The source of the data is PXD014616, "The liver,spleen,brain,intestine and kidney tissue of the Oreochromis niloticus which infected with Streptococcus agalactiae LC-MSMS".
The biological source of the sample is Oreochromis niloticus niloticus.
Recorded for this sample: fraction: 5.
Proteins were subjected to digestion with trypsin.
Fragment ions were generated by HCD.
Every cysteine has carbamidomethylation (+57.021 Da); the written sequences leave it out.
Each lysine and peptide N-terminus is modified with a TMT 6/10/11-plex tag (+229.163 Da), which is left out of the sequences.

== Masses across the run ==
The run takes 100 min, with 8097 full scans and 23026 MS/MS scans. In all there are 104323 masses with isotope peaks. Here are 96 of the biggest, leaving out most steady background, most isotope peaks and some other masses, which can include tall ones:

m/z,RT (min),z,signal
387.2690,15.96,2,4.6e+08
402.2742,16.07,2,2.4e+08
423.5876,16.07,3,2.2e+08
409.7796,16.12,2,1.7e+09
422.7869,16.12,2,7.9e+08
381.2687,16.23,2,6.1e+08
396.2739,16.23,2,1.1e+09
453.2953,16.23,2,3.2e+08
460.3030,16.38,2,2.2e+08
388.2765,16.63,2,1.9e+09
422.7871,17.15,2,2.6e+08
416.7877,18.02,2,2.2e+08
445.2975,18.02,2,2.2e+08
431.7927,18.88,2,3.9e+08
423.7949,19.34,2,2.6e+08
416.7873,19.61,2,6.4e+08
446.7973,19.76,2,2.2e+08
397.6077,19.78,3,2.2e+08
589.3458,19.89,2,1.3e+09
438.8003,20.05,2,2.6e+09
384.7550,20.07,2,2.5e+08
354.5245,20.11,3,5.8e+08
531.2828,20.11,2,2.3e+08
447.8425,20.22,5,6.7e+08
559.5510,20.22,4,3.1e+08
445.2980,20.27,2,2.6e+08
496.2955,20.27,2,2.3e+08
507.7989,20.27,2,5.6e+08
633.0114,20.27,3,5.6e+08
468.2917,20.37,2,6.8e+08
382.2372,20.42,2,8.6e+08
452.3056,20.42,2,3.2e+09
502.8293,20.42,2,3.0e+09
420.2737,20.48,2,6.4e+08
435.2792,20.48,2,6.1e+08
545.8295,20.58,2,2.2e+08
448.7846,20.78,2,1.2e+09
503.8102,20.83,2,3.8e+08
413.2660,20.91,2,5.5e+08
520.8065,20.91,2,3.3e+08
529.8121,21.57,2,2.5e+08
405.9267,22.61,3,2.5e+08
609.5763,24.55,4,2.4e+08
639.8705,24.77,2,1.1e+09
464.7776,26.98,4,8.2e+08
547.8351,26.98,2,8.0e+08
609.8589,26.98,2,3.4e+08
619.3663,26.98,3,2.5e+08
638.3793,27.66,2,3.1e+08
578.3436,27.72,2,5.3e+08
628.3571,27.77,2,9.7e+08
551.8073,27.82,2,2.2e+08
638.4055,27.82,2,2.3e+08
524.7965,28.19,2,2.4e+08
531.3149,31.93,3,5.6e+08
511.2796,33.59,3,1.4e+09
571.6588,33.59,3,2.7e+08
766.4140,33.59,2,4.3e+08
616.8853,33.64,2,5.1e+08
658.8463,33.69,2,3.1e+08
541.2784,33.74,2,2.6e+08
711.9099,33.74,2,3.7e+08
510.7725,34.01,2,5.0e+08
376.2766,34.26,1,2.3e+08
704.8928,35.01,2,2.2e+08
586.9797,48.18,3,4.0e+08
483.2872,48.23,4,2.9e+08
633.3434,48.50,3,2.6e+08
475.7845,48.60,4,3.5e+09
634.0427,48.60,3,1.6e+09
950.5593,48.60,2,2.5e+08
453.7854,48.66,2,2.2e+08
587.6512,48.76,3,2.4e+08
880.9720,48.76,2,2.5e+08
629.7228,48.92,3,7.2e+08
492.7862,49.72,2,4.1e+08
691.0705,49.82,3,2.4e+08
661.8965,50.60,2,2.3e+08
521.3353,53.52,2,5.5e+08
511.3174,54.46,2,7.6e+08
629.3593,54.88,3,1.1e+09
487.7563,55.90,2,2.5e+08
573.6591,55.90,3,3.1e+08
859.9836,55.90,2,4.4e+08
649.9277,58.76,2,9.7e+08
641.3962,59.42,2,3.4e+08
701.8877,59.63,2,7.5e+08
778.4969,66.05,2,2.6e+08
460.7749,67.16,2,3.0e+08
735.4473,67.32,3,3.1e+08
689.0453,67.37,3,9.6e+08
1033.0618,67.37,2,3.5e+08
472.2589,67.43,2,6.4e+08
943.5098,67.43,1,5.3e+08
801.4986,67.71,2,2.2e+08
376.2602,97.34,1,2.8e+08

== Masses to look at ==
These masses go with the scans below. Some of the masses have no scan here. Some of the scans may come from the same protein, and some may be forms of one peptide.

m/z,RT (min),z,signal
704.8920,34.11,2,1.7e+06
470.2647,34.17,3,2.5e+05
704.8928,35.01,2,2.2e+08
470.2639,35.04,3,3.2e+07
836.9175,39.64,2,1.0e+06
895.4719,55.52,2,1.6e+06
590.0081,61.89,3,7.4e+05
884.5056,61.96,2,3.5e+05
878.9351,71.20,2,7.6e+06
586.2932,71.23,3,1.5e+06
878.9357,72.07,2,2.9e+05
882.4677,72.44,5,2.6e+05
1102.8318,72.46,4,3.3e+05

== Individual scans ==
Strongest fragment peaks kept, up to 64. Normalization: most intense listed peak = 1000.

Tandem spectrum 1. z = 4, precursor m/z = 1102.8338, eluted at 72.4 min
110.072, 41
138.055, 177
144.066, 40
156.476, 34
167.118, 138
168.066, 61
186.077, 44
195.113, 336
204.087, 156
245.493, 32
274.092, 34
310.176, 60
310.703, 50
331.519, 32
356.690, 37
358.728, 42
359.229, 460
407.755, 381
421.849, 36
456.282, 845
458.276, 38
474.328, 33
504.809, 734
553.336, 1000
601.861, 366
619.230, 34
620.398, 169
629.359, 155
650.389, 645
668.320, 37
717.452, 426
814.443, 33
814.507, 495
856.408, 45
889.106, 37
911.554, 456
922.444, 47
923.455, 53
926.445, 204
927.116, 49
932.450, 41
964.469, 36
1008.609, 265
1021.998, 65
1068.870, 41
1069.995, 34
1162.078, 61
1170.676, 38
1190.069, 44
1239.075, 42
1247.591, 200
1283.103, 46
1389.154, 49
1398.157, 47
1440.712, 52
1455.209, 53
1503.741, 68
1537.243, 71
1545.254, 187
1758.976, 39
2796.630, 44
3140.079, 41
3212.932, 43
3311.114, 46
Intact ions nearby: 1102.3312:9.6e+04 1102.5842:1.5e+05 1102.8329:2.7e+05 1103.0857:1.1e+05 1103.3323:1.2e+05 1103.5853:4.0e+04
Peptide: RQDWN(deam)AQQNLQCAVTHAAGNAQTIVTPPPPPPPPFK picked at isotope +2, 0.25; alternatively RQDWNAQQN(deam)LQCAVTHAAGNAQTIVTPPPPPPPPFK picked at isotope +2, 0.25; alternatively RQDWNAQQNLQCAVTHAAGN(deam)AQTIVTPPPPPPPPFK picked at isotope +2, 0.15; alternatively RQDWNAQQNLQ(deam)CAVTHAAGNAQTIVTPPPPPPPPFK picked at isotope +2, 0.10
From: IgM heavy chain secreted form (A0A126CRL5), if the peptide is right
Ions assigned, assuming the first: 110.072 Imm-H; 167.118 internal-PP-CO; 195.113 internal-PP; 310.703 y3^2; 359.229 y4^2; 407.755 y5^2; 456.282 y6^2; 504.809 y7^2; 553.336 y8^2; 601.861 y9^2; 620.398 y3; 629.359 b3; 650.389 y10^2; 717.452 y4; 814.507 y5; 911.554 y6; 922.444 b13^2; 1008.609 y7; 1068.870 b27^3; 1239.075 b20-NH3^2; 1247.591 b20^2; 1389.154 b23-NH3^2; 1503.741 b25^2; 1545.254 b26-H2O^2

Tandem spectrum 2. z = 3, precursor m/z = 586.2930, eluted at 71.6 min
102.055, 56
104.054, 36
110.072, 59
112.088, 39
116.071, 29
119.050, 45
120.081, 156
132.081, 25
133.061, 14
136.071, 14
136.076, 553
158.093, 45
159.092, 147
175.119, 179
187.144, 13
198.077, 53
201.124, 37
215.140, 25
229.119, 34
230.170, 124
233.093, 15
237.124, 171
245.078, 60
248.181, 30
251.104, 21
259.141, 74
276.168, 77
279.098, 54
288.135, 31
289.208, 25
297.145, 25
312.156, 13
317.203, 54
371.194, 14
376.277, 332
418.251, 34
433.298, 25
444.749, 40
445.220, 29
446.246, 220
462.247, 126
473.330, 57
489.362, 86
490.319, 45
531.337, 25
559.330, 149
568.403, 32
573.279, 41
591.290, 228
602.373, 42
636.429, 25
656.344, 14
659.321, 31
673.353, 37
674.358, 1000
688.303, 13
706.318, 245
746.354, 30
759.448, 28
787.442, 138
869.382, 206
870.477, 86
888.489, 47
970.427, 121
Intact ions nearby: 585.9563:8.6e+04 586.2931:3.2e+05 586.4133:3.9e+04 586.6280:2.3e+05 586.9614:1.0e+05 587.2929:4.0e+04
Peptide: SELDITYDEWTR, 0.99
From: a variant or close relative of IgM heavy chain secreted form (A0A126CRL5)
Ions assigned: 102.055 Imm-E; 112.088 Imm-R-NH3; 136.076 Imm-Y; 158.093 y1-NH3; 159.092 Imm-W; 175.119 y1; 187.144 internal-IT-CO; 201.124 internal-LD-CO; 215.140 internal-IT; 229.119 internal-LD; 230.170 intact tag; 245.078 internal-DE; 251.104 internal-YD-CO; 259.141 y2-NH3; 276.168 y2; 279.098 internal-YD; 288.135 internal-WT; 289.208 a1; 317.203 b1; 418.251 a2; 445.220 y3-NH3; 446.246 b2; 462.247 y3; 531.337 a3; 559.330 b3; 573.279 y4-H2O; 591.290 y4; 656.344 b4-H2O; 674.358 b4; 688.303 y5-H2O; 706.318 y5; 759.448 a5; 787.442 b5; 869.382 y6; 870.477 b6-H2O; 888.489 b6; 970.427 y7

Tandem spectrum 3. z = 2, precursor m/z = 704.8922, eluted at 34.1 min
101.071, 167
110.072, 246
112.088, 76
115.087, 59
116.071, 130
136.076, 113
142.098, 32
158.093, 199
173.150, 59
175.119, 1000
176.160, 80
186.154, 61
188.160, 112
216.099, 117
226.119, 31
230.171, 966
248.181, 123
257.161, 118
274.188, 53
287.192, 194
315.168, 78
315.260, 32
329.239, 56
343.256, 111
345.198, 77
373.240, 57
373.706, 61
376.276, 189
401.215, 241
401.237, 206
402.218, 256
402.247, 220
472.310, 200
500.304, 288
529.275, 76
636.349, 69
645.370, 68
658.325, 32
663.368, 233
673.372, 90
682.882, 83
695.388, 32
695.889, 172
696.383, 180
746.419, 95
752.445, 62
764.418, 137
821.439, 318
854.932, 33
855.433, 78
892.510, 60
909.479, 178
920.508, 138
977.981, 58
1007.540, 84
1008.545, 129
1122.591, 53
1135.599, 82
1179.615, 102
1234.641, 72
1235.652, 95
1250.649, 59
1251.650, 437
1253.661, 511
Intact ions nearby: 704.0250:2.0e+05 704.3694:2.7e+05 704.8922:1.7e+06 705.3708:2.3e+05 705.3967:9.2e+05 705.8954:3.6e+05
Peptide: GNVYTGVSQVR, 0.99
From: IgM heavy chain secreted form (A0A126CRL5)
Ions assigned: 101.071 Imm-Q; 112.088 Imm-R-NH3; 136.076 Imm-Y; 158.093 y1-NH3; 175.119 y1; 216.099 internal-SQ; 230.171 intact tag; 257.161 y2-NH3; 274.188 y2; 287.192 b1; 315.168 internal-VSQ; 373.240 a2; 401.237 b2; 402.247 y3; 472.310 a3; 500.304 b3; 645.370 y6; 663.368 b4; 695.889 precursor-H2O^2; 696.383 precursor-NH3^2; 746.419 y7; 764.418 b5; 821.439 b6; 892.510 a7; 909.479 y8; 920.508 b7; 1007.540 b8; 1008.545 y9; 1122.591 y10; 1135.599 b9

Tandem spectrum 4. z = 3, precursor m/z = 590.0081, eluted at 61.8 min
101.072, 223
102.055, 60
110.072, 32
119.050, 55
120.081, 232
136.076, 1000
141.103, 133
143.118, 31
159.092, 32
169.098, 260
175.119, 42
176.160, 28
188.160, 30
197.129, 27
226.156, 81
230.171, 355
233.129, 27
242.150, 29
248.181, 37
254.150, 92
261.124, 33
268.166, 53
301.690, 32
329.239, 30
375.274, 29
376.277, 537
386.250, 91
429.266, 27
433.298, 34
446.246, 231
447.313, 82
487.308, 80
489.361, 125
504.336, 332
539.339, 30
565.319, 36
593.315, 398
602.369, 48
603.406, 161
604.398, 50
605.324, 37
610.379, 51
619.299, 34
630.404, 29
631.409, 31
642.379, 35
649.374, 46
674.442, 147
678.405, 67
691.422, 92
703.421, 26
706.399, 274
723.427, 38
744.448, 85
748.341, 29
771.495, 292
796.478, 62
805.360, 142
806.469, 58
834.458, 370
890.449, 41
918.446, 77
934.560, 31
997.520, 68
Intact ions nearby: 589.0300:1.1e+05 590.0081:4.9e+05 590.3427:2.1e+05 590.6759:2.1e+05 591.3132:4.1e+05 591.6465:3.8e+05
Peptide: TDFIQYPAVQK, 0.99
From: IgM heavy chain secreted form (A0A126CRL5)
Ions assigned: 101.072 Imm-Q; 120.081 Imm-F; 136.076 Imm-Y; 141.103 internal-PA-CO; 169.098 internal-PA; 230.171 intact tag; 233.129 internal-YP-CO; 242.150 internal-IQ; 261.124 internal-YP; 268.166 internal-PAV; 376.277 y1; 386.250 y5^2; 446.246 b2; 487.308 y2-NH3; 504.336 y2; 565.319 a3; 593.315 b3; 603.406 y3; 674.442 y4; 678.405 a4; 706.399 b4; 771.495 y5; 834.458 b5; 934.560 y6; 997.520 b6

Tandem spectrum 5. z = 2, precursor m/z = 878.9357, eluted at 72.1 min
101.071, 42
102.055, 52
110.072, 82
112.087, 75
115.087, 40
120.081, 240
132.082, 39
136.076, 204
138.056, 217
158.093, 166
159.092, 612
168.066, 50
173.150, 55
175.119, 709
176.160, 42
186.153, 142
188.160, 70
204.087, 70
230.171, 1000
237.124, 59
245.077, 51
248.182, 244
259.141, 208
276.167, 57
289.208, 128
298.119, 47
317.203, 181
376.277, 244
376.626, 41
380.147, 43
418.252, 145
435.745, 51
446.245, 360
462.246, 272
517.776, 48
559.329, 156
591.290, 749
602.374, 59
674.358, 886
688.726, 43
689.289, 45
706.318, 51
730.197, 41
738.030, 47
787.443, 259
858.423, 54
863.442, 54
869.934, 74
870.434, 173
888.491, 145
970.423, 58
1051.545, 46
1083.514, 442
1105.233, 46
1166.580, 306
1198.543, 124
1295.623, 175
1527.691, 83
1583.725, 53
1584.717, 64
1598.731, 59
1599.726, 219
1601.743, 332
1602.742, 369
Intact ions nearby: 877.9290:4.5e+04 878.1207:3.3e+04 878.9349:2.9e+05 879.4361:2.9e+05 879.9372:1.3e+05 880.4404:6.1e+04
Same neutral mass as scan 2, at another charge and at about the same time. The peaks in common include scan 2's b5, b6, y1, y2, y3, y4, y5 and y7.
Peptide: SELDITYDEWTR, 0.99
From: a variant or close relative of IgM heavy chain secreted form (A0A126CRL5)
Ions assigned: 102.055 Imm-E; 112.087 Imm-R-NH3; 136.076 Imm-Y; 158.093 y1-NH3; 159.092 Imm-W; 175.119 y1; 230.171 intact tag; 245.077 internal-DE; 259.141 y2-NH3; 276.167 y2; 289.208 a1; 317.203 b1; 380.147 internal-TYD; 418.252 a2; 446.245 b2; 462.246 y3; 559.329 b3; 591.290 y4; 674.358 b4; 689.289 y5-NH3; 706.318 y5; 787.443 b5; 869.934 precursor-H2O^2; 888.491 b6; 970.423 y7; 1051.545 b7; 1083.514 y8; 1166.580 b8; 1198.543 y9; 1295.623 b9

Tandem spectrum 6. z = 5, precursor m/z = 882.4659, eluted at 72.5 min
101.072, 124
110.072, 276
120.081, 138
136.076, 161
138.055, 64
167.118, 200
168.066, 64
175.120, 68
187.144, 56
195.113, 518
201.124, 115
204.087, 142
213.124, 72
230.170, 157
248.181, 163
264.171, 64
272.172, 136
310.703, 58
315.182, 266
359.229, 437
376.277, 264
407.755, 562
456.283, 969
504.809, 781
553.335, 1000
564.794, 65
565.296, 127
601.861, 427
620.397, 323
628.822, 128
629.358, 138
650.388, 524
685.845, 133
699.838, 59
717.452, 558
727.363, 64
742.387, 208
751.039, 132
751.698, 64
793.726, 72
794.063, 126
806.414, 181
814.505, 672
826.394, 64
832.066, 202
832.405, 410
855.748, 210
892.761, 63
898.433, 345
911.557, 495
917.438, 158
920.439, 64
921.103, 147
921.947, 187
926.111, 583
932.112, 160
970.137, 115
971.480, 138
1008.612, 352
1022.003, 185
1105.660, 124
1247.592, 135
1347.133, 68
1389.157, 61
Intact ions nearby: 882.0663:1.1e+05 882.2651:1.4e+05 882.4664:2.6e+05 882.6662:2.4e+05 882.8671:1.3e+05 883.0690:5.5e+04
Peptide: RQDWNAQQNLQCAVTHAAGN(deam)AQTIVTPPPPPPPPFK picked at isotope +2, 0.85
From: IgM heavy chain secreted form (A0A126CRL5)
Ions assigned: 101.072 Imm-Q; 110.072 Imm-H; 120.081 Imm-F; 167.118 internal-PP-CO; 195.113 internal-PP; 201.124 internal-VT; 230.170 intact tag; 310.703 y3^2; 315.182 b3^2; 359.229 y4^2; 376.277 y1; 407.755 y5^2; 456.283 y6^2; 504.809 y7^2; 553.335 y8^2; 564.794 b7^2; 565.296 b7^2 iso1; 601.861 y9^2; 620.397 y3; 628.822 b8^2; 629.358 b3; 650.388 y10^2; 685.845 b9^2; 717.452 y4; 727.363 b16^3; 742.387 b10^2; 751.039 b17^3; 793.726 b19^3; 794.063 b19^3 iso1; 806.414 b11^2; 814.505 y5; 832.066 b20^3; 832.405 b20^3 iso1; 855.748 b21^3; 898.433 b22^3; 911.557 y6; 921.947 b13^2; 932.112 b23^3; 971.480 b14^2; 1008.612 y7; 1022.003 b15^2; 1105.660 y8; 1247.592 b20^2; 1389.157 b23-NH3^2

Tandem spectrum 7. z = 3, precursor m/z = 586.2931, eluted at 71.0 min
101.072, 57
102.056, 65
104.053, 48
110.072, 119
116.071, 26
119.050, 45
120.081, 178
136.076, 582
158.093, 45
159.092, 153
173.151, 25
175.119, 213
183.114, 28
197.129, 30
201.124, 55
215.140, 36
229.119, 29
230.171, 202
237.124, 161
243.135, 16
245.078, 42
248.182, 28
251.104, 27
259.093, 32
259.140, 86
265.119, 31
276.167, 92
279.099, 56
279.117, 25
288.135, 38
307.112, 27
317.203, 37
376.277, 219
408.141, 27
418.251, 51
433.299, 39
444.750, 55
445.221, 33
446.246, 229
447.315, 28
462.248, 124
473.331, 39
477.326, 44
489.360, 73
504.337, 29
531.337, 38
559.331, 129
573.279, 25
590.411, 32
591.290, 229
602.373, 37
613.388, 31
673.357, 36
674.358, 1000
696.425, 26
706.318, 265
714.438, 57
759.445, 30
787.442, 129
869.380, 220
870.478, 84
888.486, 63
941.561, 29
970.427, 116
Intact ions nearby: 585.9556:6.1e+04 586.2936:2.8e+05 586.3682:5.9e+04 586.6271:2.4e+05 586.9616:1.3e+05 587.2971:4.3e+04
The same precursor as scan 2. Shared peaks include scan 2's b6, y1, y2, y3, y4, y5, y6 and y7.
Peptide: SELDITYDEWTR, 0.99
From: a variant or close relative of IgM heavy chain secreted form (A0A126CRL5)
Ions assigned: 102.056 Imm-E; 136.076 Imm-Y; 158.093 y1-NH3; 159.092 Imm-W; 175.119 y1; 197.129 internal-IT-H2O; 201.124 internal-LD-CO; 215.140 internal-IT; 229.119 internal-LD; 230.171 intact tag; 237.124 internal-TY-CO; 243.135 internal-EL; 245.078 internal-DE; 251.104 internal-YD-CO; 259.140 y2-NH3; 265.119 internal-TY; 276.167 y2; 279.099 internal-YD; 288.135 internal-WT; 317.203 b1; 408.141 internal-YDE; 418.251 a2; 445.221 y3-NH3; 446.246 b2; 462.248 y3; 531.337 a3; 559.331 b3; 573.279 y4-H2O; 591.290 y4; 674.358 b4; 706.318 y5; 759.445 a5; 787.442 b5; 869.380 y6; 870.478 b6-H2O; 888.486 b6; 970.427 y7

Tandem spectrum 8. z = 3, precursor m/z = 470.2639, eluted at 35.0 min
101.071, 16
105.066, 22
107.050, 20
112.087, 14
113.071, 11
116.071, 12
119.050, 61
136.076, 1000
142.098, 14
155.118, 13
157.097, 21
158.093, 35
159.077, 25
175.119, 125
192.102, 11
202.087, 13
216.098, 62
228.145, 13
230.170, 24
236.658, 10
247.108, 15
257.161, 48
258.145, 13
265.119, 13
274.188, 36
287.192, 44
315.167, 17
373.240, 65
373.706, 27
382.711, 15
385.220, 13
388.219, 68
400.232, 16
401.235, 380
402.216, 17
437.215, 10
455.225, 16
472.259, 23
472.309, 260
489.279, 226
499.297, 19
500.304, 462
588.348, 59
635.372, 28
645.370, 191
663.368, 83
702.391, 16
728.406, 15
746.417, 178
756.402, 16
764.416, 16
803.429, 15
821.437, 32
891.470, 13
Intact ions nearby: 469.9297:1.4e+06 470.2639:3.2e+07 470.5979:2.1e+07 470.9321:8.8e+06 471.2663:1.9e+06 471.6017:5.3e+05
The same neutral mass as scan 3, at another charge. The peaks in common include that scan's b3, b4, b5, b6, y1, y2, y6 and y7.
Peptide: GNVYTGVSQVR, 0.99
From: IgM heavy chain secreted form (A0A126CRL5)
Ions assigned: 101.071 Imm-Q; 112.087 Imm-R-NH3; 136.076 Imm-Y; 157.097 internal-GV; 158.093 y1-NH3; 159.077 internal-TG; 175.119 y1; 216.098 internal-SQ; 230.170 intact tag; 247.108 internal-YT-H2O; 257.161 y2-NH3; 258.145 internal-TGV; 265.119 internal-YT; 274.188 y2; 287.192 b1; 315.167 internal-VSQ; 373.240 a2; 385.220 y3-NH3; 401.235 b2; 472.309 a3; 489.279 y4; 500.304 b3; 588.348 y5; 635.372 a4; 645.370 y6; 663.368 b4; 728.406 y7-H2O; 746.417 y7; 764.416 b5; 803.429 b6-H2O; 821.437 b6; 891.470 y8-H2O

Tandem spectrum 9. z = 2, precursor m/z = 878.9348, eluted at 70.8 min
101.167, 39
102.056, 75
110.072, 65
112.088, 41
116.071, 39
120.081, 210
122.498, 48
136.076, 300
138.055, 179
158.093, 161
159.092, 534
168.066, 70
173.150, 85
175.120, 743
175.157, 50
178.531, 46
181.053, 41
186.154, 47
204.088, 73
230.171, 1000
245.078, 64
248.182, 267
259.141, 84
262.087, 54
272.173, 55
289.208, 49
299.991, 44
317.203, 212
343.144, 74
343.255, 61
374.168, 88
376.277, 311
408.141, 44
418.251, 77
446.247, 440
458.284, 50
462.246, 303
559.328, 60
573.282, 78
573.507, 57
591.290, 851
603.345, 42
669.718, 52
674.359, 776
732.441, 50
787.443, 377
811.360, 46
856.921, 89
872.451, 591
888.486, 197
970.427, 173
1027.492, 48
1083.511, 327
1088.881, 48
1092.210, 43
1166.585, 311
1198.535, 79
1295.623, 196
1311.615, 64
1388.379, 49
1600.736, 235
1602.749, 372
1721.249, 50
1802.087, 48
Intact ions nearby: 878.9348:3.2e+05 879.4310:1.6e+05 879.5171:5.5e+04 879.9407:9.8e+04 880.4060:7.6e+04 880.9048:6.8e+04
Same precursor as scan 5. Shared peaks include scan 5's b8, b9, y1, y3, y4, y7, y8 and y9.
Peptide: SELDITYDEWTR, 0.99
From: a variant or close relative of IgM heavy chain secreted form (A0A126CRL5)
Ions assigned: 102.056 Imm-E; 112.088 Imm-R-NH3; 136.076 Imm-Y; 158.093 y1-NH3; 159.092 Imm-W; 175.120 y1; 230.171 intact tag; 245.078 internal-DE; 259.141 y2-NH3; 289.208 a1; 317.203 b1; 408.141 internal-YDE; 418.251 a2; 446.247 b2; 462.246 y3; 559.328 b3; 573.282 y4-H2O; 591.290 y4; 674.359 b4; 787.443 b5; 888.486 b6; 970.427 y7; 1083.511 y8; 1166.585 b8; 1198.535 y9; 1295.623 b9; 1311.615 y10

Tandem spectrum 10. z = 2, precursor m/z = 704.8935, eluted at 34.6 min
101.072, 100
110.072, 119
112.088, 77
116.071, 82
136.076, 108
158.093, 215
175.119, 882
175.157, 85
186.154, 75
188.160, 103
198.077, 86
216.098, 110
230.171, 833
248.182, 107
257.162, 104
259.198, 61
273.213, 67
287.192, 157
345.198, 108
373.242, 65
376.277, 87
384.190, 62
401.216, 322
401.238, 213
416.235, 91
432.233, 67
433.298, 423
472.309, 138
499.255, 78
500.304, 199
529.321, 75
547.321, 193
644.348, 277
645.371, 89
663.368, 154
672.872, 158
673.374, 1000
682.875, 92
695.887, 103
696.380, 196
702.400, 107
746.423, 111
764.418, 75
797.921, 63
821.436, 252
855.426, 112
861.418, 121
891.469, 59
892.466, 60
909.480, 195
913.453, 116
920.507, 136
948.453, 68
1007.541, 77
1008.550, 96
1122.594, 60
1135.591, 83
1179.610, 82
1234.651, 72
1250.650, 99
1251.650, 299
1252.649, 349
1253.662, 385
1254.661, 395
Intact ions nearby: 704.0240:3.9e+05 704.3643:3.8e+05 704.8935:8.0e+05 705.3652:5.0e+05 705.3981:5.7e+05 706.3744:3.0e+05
The same neutral mass as scan 8, at another charge and at about the same time. Recurring here: scan 8's b2, b3, b4, b5, b6, y1, y6 and y7.
Peptide: GNVYTGVSQVR, 0.99
From: IgM heavy chain secreted form (A0A126CRL5)
Ions assigned: 101.072 Imm-Q; 112.088 Imm-R-NH3; 136.076 Imm-Y; 158.093 y1-NH3; 175.119 y1; 230.171 intact tag; 257.162 y2-NH3; 259.198 a1; 287.192 b1; 373.242 a2; 401.238 b2; 472.309 a3; 500.304 b3; 645.371 y6; 663.368 b4; 695.887 precursor-H2O^2; 696.380 precursor-NH3^2; 746.423 y7; 764.418 b5; 821.436 b6; 891.469 y8-H2O; 892.466 y8-H2O iso1; 909.480 y8; 920.507 b7; 1007.541 b8; 1008.550 y9; 1122.594 y10; 1135.591 b9

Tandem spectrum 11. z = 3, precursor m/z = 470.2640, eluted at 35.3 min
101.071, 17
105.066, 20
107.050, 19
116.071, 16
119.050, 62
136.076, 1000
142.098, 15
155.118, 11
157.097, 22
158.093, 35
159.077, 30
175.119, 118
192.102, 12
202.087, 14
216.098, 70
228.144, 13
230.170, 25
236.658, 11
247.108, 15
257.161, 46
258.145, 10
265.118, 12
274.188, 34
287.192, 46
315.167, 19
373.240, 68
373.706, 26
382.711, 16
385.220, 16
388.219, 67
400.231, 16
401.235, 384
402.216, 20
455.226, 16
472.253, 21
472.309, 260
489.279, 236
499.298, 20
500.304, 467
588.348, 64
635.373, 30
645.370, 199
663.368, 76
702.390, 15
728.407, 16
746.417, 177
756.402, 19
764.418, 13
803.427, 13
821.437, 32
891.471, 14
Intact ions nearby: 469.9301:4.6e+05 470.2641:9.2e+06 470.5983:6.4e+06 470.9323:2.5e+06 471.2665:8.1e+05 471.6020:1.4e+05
Same precursor as scan 8 and at about the same time. The peaks in common include that scan's b5, b6, y1, y2, y4, y5, y6 and y7.
Peptide: GNVYTGVSQVR, 0.99
From: IgM heavy chain secreted form (A0A126CRL5)
Ions assigned: 101.071 Imm-Q; 136.076 Imm-Y; 157.097 internal-GV; 158.093 y1-NH3; 159.077 internal-TG; 175.119 y1; 216.098 internal-SQ; 230.170 intact tag; 247.108 internal-YT-H2O; 257.161 y2-NH3; 258.145 internal-TGV; 265.118 internal-YT; 274.188 y2; 287.192 b1; 315.167 internal-VSQ; 373.240 a2; 385.220 y3-NH3; 401.235 b2; 472.253 y4-NH3; 472.309 a3; 489.279 y4; 500.304 b3; 588.348 y5; 635.373 a4; 645.370 y6; 663.368 b4; 728.407 y7-H2O; 746.417 y7; 764.418 b5; 803.427 b6-H2O; 821.437 b6; 891.471 y8-H2O

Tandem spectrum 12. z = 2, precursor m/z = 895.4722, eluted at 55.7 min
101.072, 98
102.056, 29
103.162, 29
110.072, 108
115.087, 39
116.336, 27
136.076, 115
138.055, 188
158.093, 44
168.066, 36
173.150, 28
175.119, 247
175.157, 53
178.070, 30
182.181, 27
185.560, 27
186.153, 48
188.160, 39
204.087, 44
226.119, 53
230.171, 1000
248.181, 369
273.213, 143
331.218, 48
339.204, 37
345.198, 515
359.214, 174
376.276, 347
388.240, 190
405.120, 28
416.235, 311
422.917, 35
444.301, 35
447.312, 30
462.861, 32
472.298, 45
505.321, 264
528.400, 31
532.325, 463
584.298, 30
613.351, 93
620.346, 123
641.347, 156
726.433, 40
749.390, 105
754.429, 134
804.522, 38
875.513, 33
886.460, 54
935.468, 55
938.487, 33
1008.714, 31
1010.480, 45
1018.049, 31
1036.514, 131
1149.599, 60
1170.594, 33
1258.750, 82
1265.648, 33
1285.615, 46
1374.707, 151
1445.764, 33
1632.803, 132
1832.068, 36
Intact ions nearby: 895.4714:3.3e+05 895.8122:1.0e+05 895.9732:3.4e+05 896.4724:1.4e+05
Peptide: DAPQITWEDEK, 0.99
From: a variant or close relative of IgM heavy chain secreted form (A0A126CRL5)
Ions assigned: 101.072 Imm-Q; 102.056 Imm-E; 230.171 intact tag; 339.204 internal-PQI; 345.198 b1; 376.276 y1; 388.240 a2; 416.235 b2; 505.321 y2; 613.351 a4; 620.346 y3; 641.347 b4; 726.433 a5; 749.390 y4; 754.429 b5; 886.460 precursor-H2O^2; 935.468 y5; 1036.514 y6; 1149.599 y7; 1170.594 b8; 1374.707 y9

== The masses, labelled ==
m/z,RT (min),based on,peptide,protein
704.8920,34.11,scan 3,GNVYTGVSQVR,IgM heavy chain secreted form (A0A126CRL5)
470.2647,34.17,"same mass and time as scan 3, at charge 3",GNVYTGVSQVR,IgM heavy chain secreted form (A0A126CRL5)
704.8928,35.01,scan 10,GNVYTGVSQVR,IgM heavy chain secreted form (A0A126CRL5)
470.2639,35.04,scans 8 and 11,GNVYTGVSQVR,IgM heavy chain secreted form (A0A126CRL5)
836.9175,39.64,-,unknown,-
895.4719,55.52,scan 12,DAPQITWEDEK,a variant or close relative of IgM heavy chain secreted form (A0A126CRL5)
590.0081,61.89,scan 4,TDFIQYPAVQK,IgM heavy chain secreted form (A0A126CRL5)
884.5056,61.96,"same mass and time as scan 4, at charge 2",TDFIQYPAVQK,IgM heavy chain secreted form (A0A126CRL5)
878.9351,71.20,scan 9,SELDITYDEWTR,a variant or close relative of IgM heavy chain secreted form (A0A126CRL5)
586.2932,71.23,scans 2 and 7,SELDITYDEWTR,a variant or close relative of IgM heavy chain secreted form (A0A126CRL5)
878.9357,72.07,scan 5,SELDITYDEWTR,a variant or close relative of IgM heavy chain secreted form (A0A126CRL5)
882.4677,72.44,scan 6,RQDWNAQQNLQCAVTHAAGN(deam)AQTIVTPPPPPPPPFK picked at isotope +2,IgM heavy chain secreted form (A0A126CRL5)
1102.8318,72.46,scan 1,RQDWN(deam)AQQNLQCAVTHAAGNAQTIVTPPPPPPPPFK picked at isotope +2 (only a guess),"IgM heavy chain secreted form (A0A126CRL5), if the peptide is right"

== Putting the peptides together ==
- Scans 2, 3, 4, 5, 6, 7, 8, 9, 10, 11 and 12: 5 peptides of IgM heavy chain secreted form (A0A126CRL5) or of its close relatives. Scan 1 may belong here too.